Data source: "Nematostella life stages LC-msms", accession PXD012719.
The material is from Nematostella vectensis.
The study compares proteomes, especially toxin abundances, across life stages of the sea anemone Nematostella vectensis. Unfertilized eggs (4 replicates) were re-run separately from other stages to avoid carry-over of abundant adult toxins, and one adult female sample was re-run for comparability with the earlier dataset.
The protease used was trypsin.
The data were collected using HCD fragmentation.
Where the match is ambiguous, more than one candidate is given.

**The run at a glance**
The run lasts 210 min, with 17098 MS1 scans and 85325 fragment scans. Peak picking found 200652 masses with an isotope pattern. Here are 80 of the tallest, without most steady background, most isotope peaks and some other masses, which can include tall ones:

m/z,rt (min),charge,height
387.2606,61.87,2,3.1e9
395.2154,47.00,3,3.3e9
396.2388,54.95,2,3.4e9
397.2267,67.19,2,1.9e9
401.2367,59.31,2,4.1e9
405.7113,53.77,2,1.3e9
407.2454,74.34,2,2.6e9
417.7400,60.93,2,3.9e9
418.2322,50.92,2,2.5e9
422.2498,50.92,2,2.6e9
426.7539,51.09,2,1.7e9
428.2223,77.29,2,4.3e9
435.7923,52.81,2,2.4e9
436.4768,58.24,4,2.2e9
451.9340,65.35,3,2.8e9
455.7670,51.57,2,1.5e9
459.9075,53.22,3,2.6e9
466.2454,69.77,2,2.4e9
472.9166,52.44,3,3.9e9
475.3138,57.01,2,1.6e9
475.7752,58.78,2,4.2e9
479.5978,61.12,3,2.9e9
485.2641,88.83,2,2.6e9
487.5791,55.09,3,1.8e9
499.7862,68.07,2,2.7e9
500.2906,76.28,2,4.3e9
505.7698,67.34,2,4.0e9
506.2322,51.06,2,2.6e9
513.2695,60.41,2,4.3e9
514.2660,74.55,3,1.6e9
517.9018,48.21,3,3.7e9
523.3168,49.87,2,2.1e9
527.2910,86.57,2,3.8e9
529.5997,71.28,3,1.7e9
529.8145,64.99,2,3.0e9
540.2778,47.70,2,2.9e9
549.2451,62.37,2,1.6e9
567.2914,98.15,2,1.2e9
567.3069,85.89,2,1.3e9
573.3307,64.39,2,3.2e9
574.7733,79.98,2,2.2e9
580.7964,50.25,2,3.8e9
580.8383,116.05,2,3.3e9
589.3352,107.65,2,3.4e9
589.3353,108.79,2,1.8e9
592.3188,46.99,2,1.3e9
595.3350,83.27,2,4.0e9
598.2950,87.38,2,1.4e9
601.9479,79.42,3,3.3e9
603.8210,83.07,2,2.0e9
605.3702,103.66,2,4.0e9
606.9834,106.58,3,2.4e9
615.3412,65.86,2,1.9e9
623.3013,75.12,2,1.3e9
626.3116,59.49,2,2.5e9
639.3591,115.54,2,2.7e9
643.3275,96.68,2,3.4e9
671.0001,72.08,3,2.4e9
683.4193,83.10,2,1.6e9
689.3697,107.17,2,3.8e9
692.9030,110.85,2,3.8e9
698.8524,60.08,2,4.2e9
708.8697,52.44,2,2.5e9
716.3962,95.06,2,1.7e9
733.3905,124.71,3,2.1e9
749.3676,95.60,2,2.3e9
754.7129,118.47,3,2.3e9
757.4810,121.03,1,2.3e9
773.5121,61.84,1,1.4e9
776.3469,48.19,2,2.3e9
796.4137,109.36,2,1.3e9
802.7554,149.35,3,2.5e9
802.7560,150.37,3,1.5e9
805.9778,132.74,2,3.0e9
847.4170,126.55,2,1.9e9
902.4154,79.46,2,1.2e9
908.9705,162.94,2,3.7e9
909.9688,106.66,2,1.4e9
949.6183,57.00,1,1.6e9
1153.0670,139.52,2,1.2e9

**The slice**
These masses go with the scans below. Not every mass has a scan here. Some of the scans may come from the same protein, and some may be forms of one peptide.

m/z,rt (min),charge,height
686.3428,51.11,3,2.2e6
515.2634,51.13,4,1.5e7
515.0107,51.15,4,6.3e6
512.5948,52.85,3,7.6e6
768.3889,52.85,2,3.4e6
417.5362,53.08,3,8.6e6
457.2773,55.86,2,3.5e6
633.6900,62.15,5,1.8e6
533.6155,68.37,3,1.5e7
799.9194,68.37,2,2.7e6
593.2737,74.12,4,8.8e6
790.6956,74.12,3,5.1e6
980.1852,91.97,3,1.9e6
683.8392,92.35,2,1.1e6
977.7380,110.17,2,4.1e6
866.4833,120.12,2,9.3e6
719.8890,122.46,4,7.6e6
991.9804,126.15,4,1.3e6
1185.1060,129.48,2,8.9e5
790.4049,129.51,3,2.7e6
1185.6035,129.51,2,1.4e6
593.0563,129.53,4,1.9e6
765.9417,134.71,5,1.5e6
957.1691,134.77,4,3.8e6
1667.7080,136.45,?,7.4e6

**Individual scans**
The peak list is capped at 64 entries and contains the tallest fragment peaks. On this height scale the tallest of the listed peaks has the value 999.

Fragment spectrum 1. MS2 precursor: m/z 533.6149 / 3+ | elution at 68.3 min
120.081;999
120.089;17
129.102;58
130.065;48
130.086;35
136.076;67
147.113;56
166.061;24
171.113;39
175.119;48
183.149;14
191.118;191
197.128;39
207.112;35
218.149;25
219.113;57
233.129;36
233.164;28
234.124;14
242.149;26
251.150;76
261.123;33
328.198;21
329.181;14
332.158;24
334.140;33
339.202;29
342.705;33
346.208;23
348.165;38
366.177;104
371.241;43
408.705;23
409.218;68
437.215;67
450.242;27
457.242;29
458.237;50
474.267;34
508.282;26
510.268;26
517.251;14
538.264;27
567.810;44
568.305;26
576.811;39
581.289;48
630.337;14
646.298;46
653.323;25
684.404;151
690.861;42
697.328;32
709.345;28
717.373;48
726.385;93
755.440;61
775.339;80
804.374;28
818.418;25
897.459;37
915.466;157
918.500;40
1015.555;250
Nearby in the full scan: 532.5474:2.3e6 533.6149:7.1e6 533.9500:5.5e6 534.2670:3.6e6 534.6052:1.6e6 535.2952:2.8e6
Peptide call: FADIHPYAPIQQAK
Estimated confidence: 0.99
From: glycine dehydrogenase (aminomethyl-transferring) (NEMVEDRAFT_v1g173380, A7SR35)
Peak identities: 147.11 y1, 218.15 y2, 346.21 y3, 474.27 y4, 684.40 y6, 342.71 y6++, 755.44 y7, 918.50 y8, 1015.56 y9, 508.28 y9++, 576.81 y10++, 690.86 y12++, 726.39 y13++, 219.11 b2, 334.14 b3, 129.10 y1-H2O, 130.09 y1-NH3, 328.20 y3-H2O, 329.18 y3-NH3, 457.24 y4-NH3, 717.37 y13-H2O++, 191.12 a2, 233.13 PY-CO internal, 242.15 IQ internal, 251.15 IH internal, 261.12 PY internal, 332.16 PYA internal, 339.20 PIQ internal, 366.18 DIH internal, 437.22 ADIH internal, 120.08 F immonium, 136.08 Y immonium

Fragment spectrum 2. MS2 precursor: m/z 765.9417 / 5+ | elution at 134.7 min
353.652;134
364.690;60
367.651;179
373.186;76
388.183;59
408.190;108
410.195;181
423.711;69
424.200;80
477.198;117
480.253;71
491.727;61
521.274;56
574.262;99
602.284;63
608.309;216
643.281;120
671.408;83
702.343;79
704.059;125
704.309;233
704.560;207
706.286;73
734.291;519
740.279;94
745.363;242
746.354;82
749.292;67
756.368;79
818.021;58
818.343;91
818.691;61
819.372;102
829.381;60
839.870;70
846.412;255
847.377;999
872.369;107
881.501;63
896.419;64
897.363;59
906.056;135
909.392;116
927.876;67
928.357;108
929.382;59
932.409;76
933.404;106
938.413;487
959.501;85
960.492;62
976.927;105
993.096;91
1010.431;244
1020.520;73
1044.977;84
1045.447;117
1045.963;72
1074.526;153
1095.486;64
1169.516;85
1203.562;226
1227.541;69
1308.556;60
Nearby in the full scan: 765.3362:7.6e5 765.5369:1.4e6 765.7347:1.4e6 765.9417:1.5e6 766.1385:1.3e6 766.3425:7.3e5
Peptide call: SGDKWC[Carbamidomethyl]IYPTYDFTHC[Carbamidomethyl]LC[Carbamidomethyl]DSIEDITHSLC[Carbamidomethyl]TK picked at isotope +3
Estimated confidence: 0.99
From: Probable glutamine--tRNA ligase (NEMVEDRAFT_v1g167786, A7S8N2)
Peak identities: 408.19 y3, 521.27 y4, 608.31 y5, 745.36 y6, 373.19 y6++, 846.41 y7, 423.71 y7++, 959.50 y8, 480.25 y8++, 1074.53 y9, 1203.56 y10, 602.28 y10++, 702.34 y12++, 839.87 y14++, 896.42 y15++, 1044.98 y17++, 1095.49 y18++, 818.02 y20+++, 872.37 y21+++, 906.06 y22+++, 938.41 y23+++, 388.18 b4, 574.26 b5, 734.29 b6, 367.65 b6++, 847.38 b7, 424.20 b7++, 1010.43 b8, 993.10 b24+++, 829.38 b7-H2O, 927.88 b15-NH3++, 477.20 PTYD internal

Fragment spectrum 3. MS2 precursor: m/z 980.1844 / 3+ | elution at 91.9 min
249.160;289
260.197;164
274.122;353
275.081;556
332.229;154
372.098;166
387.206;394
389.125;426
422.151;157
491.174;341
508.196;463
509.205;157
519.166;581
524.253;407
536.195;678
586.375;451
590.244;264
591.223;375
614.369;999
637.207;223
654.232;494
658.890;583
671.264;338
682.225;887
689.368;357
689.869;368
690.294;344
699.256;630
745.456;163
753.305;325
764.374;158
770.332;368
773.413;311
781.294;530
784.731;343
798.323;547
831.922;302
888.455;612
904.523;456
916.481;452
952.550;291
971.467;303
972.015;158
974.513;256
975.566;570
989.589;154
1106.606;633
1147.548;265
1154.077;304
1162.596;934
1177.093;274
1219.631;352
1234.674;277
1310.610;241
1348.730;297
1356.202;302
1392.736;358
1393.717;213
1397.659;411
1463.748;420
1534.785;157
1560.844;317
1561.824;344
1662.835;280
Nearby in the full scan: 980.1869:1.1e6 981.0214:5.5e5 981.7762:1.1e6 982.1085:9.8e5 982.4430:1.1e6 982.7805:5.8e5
Peptide call: KVC[Carbamidomethyl]LIPVSAHGTNPASAQMAGFNVQVIK picked at isotope +1
Estimated confidence: 0.90
From: a variant or close relative of glycine dehydrogenase (aminomethyl-transferring) (NEMVEDRAFT_v1g173380, A7SR35)
Peak identities: 260.20 y2, 904.52 y8, 975.57 y9, 1106.61 y10, 1234.67 y11, 1392.74 y13, 1463.75 y14, 1560.84 y15, 888.46 y17++, 1162.60 y23++, 614.37 b5, 689.37 b13++, 773.41 b15++, 916.48 b18++, 1154.08 y23-NH3++, 586.38 a5, 387.21 C[Carbamidomethyl]LI internal, 689.87 b13++ 13C

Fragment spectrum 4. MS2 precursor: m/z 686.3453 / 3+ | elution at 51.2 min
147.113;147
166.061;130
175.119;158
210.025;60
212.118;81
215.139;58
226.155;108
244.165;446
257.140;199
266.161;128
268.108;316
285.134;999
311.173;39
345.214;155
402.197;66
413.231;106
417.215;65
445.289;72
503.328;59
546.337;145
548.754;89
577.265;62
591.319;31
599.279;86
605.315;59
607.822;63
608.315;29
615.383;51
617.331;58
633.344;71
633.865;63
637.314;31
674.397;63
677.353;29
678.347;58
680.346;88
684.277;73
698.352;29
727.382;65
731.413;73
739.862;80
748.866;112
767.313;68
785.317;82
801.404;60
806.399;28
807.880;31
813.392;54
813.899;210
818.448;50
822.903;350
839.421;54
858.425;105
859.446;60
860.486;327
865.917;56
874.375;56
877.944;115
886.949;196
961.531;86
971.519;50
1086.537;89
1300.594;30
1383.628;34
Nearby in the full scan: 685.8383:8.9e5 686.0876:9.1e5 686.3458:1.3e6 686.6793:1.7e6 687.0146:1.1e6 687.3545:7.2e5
Peptide call: FHKPGDNYHTPGYVVTPK
Estimated confidence: 0.90
From: Probable glutamine--tRNA ligase (NEMVEDRAFT_v1g167786, A7S8N2)
Peak identities: 147.11 y1, 244.17 y2, 345.21 y3, 860.49 y8, 961.53 y9, 822.90 y15++, 886.95 y16++, 285.13 b2, 413.23 b3, 548.75 b9++, 599.28 b10++, 226.16 y2-H2O, 813.90 y15-H2O++, 877.94 y16-H2O++, 257.14 a2, 680.35 precursor-H2O+++, 266.16 HK internal, 417.22 PGYV internal, 617.33 PGYVVT internal, 684.28 PGDNYH internal

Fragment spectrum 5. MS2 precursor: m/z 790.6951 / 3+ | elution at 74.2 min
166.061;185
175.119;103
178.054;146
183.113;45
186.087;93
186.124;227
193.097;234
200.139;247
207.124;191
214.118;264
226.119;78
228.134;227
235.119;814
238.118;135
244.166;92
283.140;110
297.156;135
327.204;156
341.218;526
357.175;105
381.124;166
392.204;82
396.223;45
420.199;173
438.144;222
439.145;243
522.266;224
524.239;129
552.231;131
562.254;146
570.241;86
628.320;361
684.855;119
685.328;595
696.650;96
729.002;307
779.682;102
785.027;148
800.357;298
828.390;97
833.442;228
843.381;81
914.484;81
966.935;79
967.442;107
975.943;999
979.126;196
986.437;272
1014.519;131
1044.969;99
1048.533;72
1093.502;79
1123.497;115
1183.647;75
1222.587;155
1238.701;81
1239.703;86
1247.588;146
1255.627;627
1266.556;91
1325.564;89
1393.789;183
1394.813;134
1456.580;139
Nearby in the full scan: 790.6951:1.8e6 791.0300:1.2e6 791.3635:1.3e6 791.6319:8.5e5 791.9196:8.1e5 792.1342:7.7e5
Peptide call: NAPHPQAVVMSDHWDYPYSR
Estimated confidence: 0.99
From: glycine dehydrogenase (aminomethyl-transferring) (NEMVEDRAFT_v1g173380, A7SR35)
Peak identities: 175.12 y1, 522.27 y4, 685.33 y5, 800.36 y6, 986.44 y7, 1123.50 y8, 562.25 y8++, 1325.56 y10, 975.94 y16++, 696.65 y17+++, 729.00 y18+++, 186.09 b2, 283.14 b3, 420.20 b4, 914.48 b9, 1247.59 b12, 843.38 b15++, 966.94 y16-H2O++, 392.20 a4, 785.03 precursor-NH3+++, 297.16 PQA internal, 396.22 PQAV internal, 967.44 y16-H2O++ 13C

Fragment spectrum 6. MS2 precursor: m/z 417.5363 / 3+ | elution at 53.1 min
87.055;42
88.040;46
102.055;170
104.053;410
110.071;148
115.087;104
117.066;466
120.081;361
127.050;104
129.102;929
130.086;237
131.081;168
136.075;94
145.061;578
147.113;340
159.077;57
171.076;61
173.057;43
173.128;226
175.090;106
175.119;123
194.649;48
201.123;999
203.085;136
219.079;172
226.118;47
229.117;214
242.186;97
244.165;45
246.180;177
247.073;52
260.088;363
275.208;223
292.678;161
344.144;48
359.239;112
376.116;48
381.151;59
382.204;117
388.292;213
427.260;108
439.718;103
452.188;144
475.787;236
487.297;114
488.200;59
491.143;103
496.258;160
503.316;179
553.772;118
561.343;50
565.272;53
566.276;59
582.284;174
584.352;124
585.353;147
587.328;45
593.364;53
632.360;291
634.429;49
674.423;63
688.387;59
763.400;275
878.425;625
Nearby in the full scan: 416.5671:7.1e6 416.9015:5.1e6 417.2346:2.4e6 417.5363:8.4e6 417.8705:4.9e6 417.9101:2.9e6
Peptide call: SGDIDMEDLKK
Estimated confidence: 0.99
From: glycine dehydrogenase (aminomethyl-transferring) (NEMVEDRAFT_v1g173380, A7SR35)
Peak identities: 147.11 y1, 275.21 y2, 388.29 y3, 194.65 y3++, 503.32 y4, 632.36 y5, 763.40 y6, 382.20 y6++, 878.43 y7, 439.72 y7++, 496.26 y8++, 553.77 y9++, 582.28 y10++, 145.06 b2, 260.09 b3, 488.20 b5, 129.10 y1-H2O, 130.09 y1-NH3, 127.05 b2-H2O, 117.07 a2, 173.06 GD internal, 201.12 DI-CO internal, 219.08 DM-CO internal, 229.12 DI internal, 242.19 LK internal, 247.07 DM internal, 344.14 DID internal, 376.12 DME internal, 491.14 DMED internal, 88.04 D immonium, 102.06 E immonium, 104.05 M immonium

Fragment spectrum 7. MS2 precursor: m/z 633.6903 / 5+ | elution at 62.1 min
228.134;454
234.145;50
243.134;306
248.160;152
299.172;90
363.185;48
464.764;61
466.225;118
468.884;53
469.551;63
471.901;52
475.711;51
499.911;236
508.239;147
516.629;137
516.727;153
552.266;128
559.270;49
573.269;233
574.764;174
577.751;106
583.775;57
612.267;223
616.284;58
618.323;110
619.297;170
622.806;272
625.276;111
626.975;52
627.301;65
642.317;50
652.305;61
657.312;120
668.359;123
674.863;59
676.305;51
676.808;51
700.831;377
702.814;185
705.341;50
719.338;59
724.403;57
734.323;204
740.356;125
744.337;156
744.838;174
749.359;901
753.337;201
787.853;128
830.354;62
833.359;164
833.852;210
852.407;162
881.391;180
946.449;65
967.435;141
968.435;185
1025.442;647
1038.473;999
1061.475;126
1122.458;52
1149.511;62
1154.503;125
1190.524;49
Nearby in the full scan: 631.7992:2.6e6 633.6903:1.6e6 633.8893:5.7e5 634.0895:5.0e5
Peptide call: VDDKHGDQHLVC[Carbamidomethyl]TC[Carbamidomethyl]PPLEDYDYEKTK picked at isotope +2
Estimated confidence: 0.99
From: glycine dehydrogenase (aminomethyl-transferring) (NEMVEDRAFT_v1g173380, A7SR35)
Peak identities: 248.16 y2, 668.36 y5, 946.45 y7, 1061.48 y8, 1190.52 y9, 700.83 y11++, 749.36 y12++, 499.91 y12+++, 652.31 b6, 516.73 b9++, 573.27 b10++, 622.81 b11++, 702.81 b12++, 468.88 b12+++, 753.34 b13++, 833.36 b14++, 740.36 y12-H2O++, 744.34 b13-H2O++, 552.27 PPLED internal, 744.84 b13-H2O++ 13C

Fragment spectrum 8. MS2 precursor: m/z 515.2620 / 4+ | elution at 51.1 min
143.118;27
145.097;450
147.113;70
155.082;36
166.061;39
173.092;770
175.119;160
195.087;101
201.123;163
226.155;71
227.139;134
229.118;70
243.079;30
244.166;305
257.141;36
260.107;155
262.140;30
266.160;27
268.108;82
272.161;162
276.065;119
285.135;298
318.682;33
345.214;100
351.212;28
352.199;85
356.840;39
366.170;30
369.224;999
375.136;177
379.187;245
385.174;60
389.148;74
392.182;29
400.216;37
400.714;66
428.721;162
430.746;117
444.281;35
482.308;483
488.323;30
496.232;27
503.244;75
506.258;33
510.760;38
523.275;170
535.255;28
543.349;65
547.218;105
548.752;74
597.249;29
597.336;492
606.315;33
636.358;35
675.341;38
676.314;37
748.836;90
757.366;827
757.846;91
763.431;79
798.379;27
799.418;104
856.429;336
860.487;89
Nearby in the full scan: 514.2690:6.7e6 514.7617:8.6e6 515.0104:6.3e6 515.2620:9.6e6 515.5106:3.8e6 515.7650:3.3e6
Peptide call: FHKPGDNYHTPGYVVTPK picked at isotope +1
Estimated confidence: 0.99
From: Probable glutamine--tRNA ligase (NEMVEDRAFT_v1g167786, A7S8N2)
Peak identities: 147.11 y1, 244.17 y2, 345.21 y3, 444.28 y4, 543.35 y5, 763.43 y7, 860.49 y8, 430.75 y8++, 285.14 b2, 548.75 b9++, 366.17 b9+++, 676.31 b12++, 757.85 b13++, 226.16 y2-H2O, 227.14 y2-NH3, 748.84 b13-H2O++, 798.38 b14-H2O++, 257.14 a2, 510.76 precursor-NH3++++

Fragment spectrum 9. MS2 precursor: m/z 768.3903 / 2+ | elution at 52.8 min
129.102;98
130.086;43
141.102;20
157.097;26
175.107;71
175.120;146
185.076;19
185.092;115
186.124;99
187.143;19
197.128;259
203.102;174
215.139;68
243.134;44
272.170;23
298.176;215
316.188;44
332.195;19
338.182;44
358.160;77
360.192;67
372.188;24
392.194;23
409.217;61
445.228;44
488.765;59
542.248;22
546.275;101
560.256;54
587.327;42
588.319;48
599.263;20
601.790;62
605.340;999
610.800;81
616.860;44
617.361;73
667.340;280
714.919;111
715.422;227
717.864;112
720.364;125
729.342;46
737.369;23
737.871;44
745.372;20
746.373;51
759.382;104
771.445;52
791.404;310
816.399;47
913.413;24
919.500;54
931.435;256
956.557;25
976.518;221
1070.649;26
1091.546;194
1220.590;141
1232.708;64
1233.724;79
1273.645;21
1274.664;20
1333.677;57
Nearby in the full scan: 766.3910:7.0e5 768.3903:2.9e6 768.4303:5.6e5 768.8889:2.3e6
Peptide call: TTLEDGKADPVAYR
Estimated confidence: 0.99
From: Probable glutamine--tRNA ligase (NEMVEDRAFT_v1g167786, A7S8N2)
Peak identities: 175.12 y1, 338.18 y2, 409.22 y3, 605.34 y5, 720.36 y6, 791.40 y7, 919.50 y8, 976.52 y9, 488.77 y9++, 1091.55 y10, 546.28 y10++, 1220.59 y11, 610.80 y11++, 1333.68 y12, 667.34 y12++, 717.86 y13++, 203.10 b2, 316.19 b3, 445.23 b4, 560.26 b5, 745.37 b7, 931.44 b9, 392.19 y3-NH3, 588.32 y5-NH3, 601.79 y11-H2O++, 185.09 b2-H2O, 298.18 b3-H2O, 542.25 b5-H2O, 599.26 b6-H2O, 175.11 a2, 759.38 precursor-H2O++, 186.12 GK internal, 187.14 TL-CO internal, 197.13 PV internal, 215.14 TL internal, 243.13 LE internal, 358.16 LED internal, 372.19 DGKA internal

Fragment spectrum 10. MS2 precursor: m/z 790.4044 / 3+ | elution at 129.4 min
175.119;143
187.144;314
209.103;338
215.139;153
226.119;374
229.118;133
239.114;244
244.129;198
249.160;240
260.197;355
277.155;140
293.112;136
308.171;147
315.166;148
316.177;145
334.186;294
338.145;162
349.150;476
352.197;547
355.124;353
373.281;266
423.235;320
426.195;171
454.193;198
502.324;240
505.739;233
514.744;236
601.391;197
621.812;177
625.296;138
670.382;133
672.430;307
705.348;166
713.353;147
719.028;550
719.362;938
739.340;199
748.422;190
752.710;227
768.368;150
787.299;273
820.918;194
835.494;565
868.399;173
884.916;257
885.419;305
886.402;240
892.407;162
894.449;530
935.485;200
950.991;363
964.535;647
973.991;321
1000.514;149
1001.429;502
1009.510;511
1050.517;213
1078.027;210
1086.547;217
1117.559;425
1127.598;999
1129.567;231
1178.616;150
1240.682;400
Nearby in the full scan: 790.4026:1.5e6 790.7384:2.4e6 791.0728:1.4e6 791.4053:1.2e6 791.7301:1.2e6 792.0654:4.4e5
Peptide call: ITHASDNFDKLYEYAVELIK
Estimated confidence: 0.99
From: Probable glutamine--tRNA ligase (NEMVEDRAFT_v1g167786, A7S8N2)
Peak identities: 260.20 y2, 373.28 y3, 187.14 y3++, 502.32 y4, 601.39 y5, 672.43 y6, 835.49 y7, 964.54 y8, 1127.60 y9, 1240.68 y10, 973.99 y16++, 1009.51 y17++, 719.03 y18+++, 752.71 y19+++, 215.14 b2, 352.20 b3, 423.24 b4, 625.30 b6, 739.34 b7, 886.40 b8, 1001.43 b9, 621.81 b11++, 884.92 b15++, 334.19 b3-H2O, 868.40 b8-H2O, 209.10 HA internal, 229.12 VE internal, 239.11 TH internal, 244.13 DK internal, 249.16 LY-CO internal, 277.16 LY internal, 293.11 YE internal, 719.36 y18+++ 13C, 885.42 b15++ 13C

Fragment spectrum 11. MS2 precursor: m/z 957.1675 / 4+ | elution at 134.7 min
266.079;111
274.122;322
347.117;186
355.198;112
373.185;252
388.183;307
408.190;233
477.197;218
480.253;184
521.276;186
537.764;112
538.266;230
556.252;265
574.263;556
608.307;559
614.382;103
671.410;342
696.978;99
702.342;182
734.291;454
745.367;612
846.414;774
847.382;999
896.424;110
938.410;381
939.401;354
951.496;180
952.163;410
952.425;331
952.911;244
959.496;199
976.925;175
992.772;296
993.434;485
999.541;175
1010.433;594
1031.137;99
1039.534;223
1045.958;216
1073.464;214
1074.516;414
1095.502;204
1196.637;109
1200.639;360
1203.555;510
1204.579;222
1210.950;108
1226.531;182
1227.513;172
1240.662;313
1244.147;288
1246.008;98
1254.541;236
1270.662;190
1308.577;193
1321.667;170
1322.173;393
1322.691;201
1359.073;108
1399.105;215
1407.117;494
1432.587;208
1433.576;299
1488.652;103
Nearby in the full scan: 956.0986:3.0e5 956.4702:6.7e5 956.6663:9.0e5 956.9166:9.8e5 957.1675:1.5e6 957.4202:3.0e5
Peptide call: SGDKWC[Carbamidomethyl]IYPTYDFTHC[Carbamidomethyl]LC[Carbamidomethyl]DSIEDITHSLC[Carbamidomethyl]TK picked at isotope +3
Estimated confidence: 0.99
From: Probable glutamine--tRNA ligase (NEMVEDRAFT_v1g167786, A7S8N2)
Peak identities: 408.19 y3, 521.28 y4, 608.31 y5, 745.37 y6, 373.19 y6++, 846.41 y7, 959.50 y8, 480.25 y8++, 1074.52 y9, 537.76 y9++, 1203.56 y10, 702.34 y12++, 896.42 y15++, 696.98 y17+++, 1226.53 y20++, 1407.12 y23++, 938.41 y23+++, 1488.65 y24++, 992.77 y24+++, 388.18 b4, 574.26 b5, 734.29 b6, 847.38 b7, 1010.43 b8, 1432.59 b23++, 556.25 b5-H2O, 952.16 precursor-NH3++++, 274.12 C[Carbamidomethyl]I internal, 347.12 WC[Carbamidomethyl] internal, 477.20 PTYD internal, 538.27 y9++ 13C

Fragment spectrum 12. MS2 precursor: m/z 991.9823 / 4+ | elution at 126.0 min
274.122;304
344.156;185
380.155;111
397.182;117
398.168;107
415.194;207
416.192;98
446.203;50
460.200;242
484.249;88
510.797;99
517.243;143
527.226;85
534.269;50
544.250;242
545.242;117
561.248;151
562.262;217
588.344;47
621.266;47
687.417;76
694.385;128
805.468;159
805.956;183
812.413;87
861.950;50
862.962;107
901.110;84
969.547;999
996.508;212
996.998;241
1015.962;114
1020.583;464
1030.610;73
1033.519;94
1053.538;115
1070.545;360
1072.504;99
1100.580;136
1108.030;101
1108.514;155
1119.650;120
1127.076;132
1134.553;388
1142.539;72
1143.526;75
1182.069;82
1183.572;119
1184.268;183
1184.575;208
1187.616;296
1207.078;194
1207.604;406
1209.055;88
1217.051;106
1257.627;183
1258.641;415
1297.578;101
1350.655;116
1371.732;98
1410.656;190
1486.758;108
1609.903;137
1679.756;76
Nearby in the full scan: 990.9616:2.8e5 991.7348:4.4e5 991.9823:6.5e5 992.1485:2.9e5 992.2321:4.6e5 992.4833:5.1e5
Peptide call: not identified

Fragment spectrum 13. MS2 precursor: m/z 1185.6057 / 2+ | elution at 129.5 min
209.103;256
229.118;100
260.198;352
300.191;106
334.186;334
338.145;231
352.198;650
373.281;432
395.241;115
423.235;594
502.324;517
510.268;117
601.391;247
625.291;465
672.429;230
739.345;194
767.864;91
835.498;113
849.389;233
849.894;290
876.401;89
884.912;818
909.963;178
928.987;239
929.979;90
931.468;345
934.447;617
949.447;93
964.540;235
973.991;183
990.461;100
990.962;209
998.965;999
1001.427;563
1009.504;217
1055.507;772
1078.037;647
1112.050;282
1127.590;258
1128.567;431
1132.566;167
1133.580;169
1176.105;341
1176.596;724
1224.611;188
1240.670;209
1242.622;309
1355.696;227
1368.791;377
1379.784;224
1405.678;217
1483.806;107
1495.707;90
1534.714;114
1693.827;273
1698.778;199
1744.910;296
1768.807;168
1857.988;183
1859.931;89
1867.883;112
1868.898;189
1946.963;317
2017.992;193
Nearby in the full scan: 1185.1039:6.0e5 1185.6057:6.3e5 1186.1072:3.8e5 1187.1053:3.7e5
Peptide call: ITHASDNFDKLYEYAVELIK picked at isotope +1
Estimated confidence: 0.99
From: Probable glutamine--tRNA ligase (NEMVEDRAFT_v1g167786, A7S8N2)
Peak identities: 260.20 y2, 373.28 y3, 502.32 y4, 601.39 y5, 672.43 y6, 835.50 y7, 964.54 y8, 1127.59 y9, 1240.67 y10, 1368.79 y11, 1483.81 y12, 1744.91 y14, 1859.93 y15, 1946.96 y16, 973.99 y16++, 2017.99 y17, 1009.50 y17++, 1078.04 y18++, 1128.57 y19++, 352.20 b3, 423.24 b4, 510.27 b5, 625.29 b6, 739.35 b7, 1001.43 b9, 1242.62 b11, 1405.68 b12, 1534.71 b13, 767.86 b13++, 849.39 b14++, 1768.81 b15, 884.91 b15++, 1867.88 b16, 934.45 b16++, 998.97 b17++, 1055.51 b18++, 1112.05 b19++, 334.19 b3-H2O, 1224.61 b11-H2O, 876.40 b15-NH3++, 990.46 b17-NH3++, 395.24 a4, 1176.11 precursor-H2O++, 1176.60 precursor-NH3++, 209.10 HA internal, 229.12 VE internal, 849.89 b14++ 13C, 990.96 b17-NH3++ 13C, 1868.90 b16 13C

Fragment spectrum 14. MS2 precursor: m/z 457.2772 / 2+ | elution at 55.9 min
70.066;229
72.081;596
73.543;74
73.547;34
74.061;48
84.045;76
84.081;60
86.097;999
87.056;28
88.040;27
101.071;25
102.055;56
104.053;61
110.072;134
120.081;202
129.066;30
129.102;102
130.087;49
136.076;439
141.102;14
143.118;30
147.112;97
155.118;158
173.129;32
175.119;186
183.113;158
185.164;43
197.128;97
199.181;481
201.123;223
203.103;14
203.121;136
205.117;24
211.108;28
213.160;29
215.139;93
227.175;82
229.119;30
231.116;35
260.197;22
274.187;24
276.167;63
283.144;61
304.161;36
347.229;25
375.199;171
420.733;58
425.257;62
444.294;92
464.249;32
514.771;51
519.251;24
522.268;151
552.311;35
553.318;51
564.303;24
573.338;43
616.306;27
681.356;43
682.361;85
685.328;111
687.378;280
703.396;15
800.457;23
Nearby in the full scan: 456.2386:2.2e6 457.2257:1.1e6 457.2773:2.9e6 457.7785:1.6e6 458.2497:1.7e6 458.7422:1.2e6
Peptide call: LINEGIVR
Estimated confidence: 0.99
From: Probable glutamine--tRNA ligase (NEMVEDRAFT_v1g167786, A7S8N2)
Peak identities: 175.12 y1, 274.19 y2, 444.29 y4, 573.34 y5, 687.38 y6, 800.46 y7, 227.18 b2, 199.18 a2, 185.16 IV-CO internal, 213.16 IV internal, 72.08 V immonium, 84.05 E-H2O immonium, 86.10 L/I immonium, 87.06 N immonium, 102.06 E immonium

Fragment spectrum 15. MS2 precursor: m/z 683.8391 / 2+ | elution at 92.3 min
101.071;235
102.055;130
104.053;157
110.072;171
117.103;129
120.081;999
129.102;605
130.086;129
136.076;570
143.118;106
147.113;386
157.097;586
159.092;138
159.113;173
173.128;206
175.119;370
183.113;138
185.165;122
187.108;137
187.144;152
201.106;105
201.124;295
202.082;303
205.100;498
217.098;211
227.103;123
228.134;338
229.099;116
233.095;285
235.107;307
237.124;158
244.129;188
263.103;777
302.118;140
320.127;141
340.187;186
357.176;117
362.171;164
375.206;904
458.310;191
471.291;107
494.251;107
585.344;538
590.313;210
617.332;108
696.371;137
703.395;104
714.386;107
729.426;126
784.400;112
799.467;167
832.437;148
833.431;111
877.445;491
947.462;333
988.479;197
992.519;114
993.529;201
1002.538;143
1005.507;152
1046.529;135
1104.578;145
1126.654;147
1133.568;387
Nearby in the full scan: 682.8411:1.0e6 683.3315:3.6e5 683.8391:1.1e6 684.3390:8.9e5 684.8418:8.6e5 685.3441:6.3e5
Peptide call: FDVQYEPLPMK
Estimated confidence: 0.99
From: Uncharacterized protein (NEMVEDRAFT_v1g246084, A7SLS7)
Peak identities: 147.11 y1, 375.21 y3, 585.34 y5, 714.39 y6, 877.45 y7, 1005.51 y8, 1104.58 y9, 263.10 b2, 362.17 b3, 129.10 y1-H2O, 130.09 y1-NH3, 696.37 y6-H2O, 988.48 y8-NH3, 494.25 y8-H2O++, 235.11 a2, 340.19 EPL internal, 101.07 Q immonium, 102.06 E immonium, 104.05 M immonium, 120.08 F immonium, 136.08 Y immonium

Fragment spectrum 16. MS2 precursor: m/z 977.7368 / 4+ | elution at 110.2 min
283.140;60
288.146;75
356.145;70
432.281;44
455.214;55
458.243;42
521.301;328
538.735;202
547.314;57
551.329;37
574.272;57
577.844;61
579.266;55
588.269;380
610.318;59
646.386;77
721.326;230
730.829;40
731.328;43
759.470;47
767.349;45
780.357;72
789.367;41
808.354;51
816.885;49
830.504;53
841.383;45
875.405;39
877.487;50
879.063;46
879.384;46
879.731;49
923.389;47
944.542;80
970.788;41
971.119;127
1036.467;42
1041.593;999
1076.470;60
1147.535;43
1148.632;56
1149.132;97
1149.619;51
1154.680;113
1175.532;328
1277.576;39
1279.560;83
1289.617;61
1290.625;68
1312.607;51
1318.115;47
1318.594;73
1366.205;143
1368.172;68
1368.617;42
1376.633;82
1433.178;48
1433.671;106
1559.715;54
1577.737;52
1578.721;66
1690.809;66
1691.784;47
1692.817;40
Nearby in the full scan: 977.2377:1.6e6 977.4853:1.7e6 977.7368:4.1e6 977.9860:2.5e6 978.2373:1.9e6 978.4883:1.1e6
Peptide call: HKNPEDPEEVPGGFVSDC[Carbamidomethyl]NKDSLTVIPNALVDITAK picked at isotope +2
Estimated confidence: 0.90
From: Probable glutamine--tRNA ligase (NEMVEDRAFT_v1g167786, A7S8N2)
Peak identities: 432.28 y4, 547.31 y5, 646.39 y6, 759.47 y7, 830.50 y8, 944.54 y9, 1041.59 y10, 521.30 y10++, 1154.68 y11, 577.84 y11++, 1366.21 y26++, 721.33 b6, 1076.47 b9, 538.74 b9++, 1175.53 b10, 588.27 b10++, 767.35 b14++, 816.89 b15++, 1376.63 b25++, 1433.18 b26++, 579.27 b10-H2O++, 1368.62 b13-H2O, 1318.59 b24-NH3++, 1147.54 a10, 283.14 PNA internal, 356.15 PEE internal, 455.21 PEEV internal, 458.24 PGGFV internal, 610.32 PNALVD internal, 1433.67 b26++ 13C

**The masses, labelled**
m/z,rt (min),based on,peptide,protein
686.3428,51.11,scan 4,FHKPGDNYHTPGYVVTPK,Probable glutamine--tRNA ligase (A7S8N2)
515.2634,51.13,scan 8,FHKPGDNYHTPGYVVTPK picked at isotope +1,Probable glutamine--tRNA ligase (A7S8N2)
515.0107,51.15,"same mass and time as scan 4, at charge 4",FHKPGDNYHTPGYVVTPK,Probable glutamine--tRNA ligase (A7S8N2)
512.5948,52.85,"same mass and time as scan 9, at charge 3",TTLEDGKADPVAYR,Probable glutamine--tRNA ligase (A7S8N2)
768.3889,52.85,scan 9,TTLEDGKADPVAYR,Probable glutamine--tRNA ligase (A7S8N2)
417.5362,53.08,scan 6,SGDIDMEDLKK,glycine dehydrogenase (aminomethyl-transferring) (A7SR35)
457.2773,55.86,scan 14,LINEGIVR,Probable glutamine--tRNA ligase (A7S8N2)
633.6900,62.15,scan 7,VDDKHGDQHLVC[Carbamidomethyl]TC[Carbamidomethyl]PPLEDYDYEKTK picked at isotope +2,glycine dehydrogenase (aminomethyl-transferring) (A7SR35)
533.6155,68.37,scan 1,FADIHPYAPIQQAK,glycine dehydrogenase (aminomethyl-transferring) (A7SR35)
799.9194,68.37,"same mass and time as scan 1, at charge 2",FADIHPYAPIQQAK,glycine dehydrogenase (aminomethyl-transferring) (A7SR35)
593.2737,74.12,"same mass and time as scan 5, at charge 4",NAPHPQAVVMSDHWDYPYSR,glycine dehydrogenase (aminomethyl-transferring) (A7SR35)
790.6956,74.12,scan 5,NAPHPQAVVMSDHWDYPYSR,glycine dehydrogenase (aminomethyl-transferring) (A7SR35)
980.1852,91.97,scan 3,KVC[Carbamidomethyl]LIPVSAHGTNPASAQMAGFNVQVIK picked at isotope +1,a variant or close relative of glycine dehydrogenase (aminomethyl-transferring) (A7SR35)
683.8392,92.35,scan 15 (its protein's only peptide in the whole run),FDVQYEPLPMK,Uncharacterized protein (A7SLS7) (rests on one peptide)
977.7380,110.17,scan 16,HKNPEDPEEVPGGFVSDC[Carbamidomethyl]NKDSLTVIPNALVDITAK picked at isotope +2,Probable glutamine--tRNA ligase (A7S8N2)
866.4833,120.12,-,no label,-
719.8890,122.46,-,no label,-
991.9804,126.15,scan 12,no label,-
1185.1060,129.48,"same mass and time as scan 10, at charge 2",ITHASDNFDKLYEYAVELIK,Probable glutamine--tRNA ligase (A7S8N2)
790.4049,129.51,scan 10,ITHASDNFDKLYEYAVELIK,Probable glutamine--tRNA ligase (A7S8N2)
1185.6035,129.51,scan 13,ITHASDNFDKLYEYAVELIK picked at isotope +1,Probable glutamine--tRNA ligase (A7S8N2)
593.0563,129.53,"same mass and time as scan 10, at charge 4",ITHASDNFDKLYEYAVELIK,Probable glutamine--tRNA ligase (A7S8N2)
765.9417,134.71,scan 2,SGDKWC[Carbamidomethyl]IYPTYDFTHC[Carbamidomethyl]LC[Carbamidomethyl]DSIEDITHSLC[Carbamidomethyl]TK picked at isotope +3,Probable glutamine--tRNA ligase (A7S8N2)
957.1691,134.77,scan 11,SGDKWC[Carbamidomethyl]IYPTYDFTHC[Carbamidomethyl]LC[Carbamidomethyl]DSIEDITHSLC[Carbamidomethyl]TK picked at isotope +3,Probable glutamine--tRNA ligase (A7S8N2)
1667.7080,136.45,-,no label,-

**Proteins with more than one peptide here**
- Scans 1, 3, 5, 6 and 7: 5 peptides of glycine dehydrogenase (aminomethyl-transferring) (NEMVEDRAFT_v1g173380, A7SR35) or of its close relatives.
- Scans 2, 4, 8, 9, 10, 11, 13, 14 and 16: 6 peptides of Probable glutamine--tRNA ligase (NEMVEDRAFT_v1g167786, A7S8N2). These scans cover residues 231-248, 332-351, 406-419, 428-458, 502-509 and 699-734 of its 776 residues.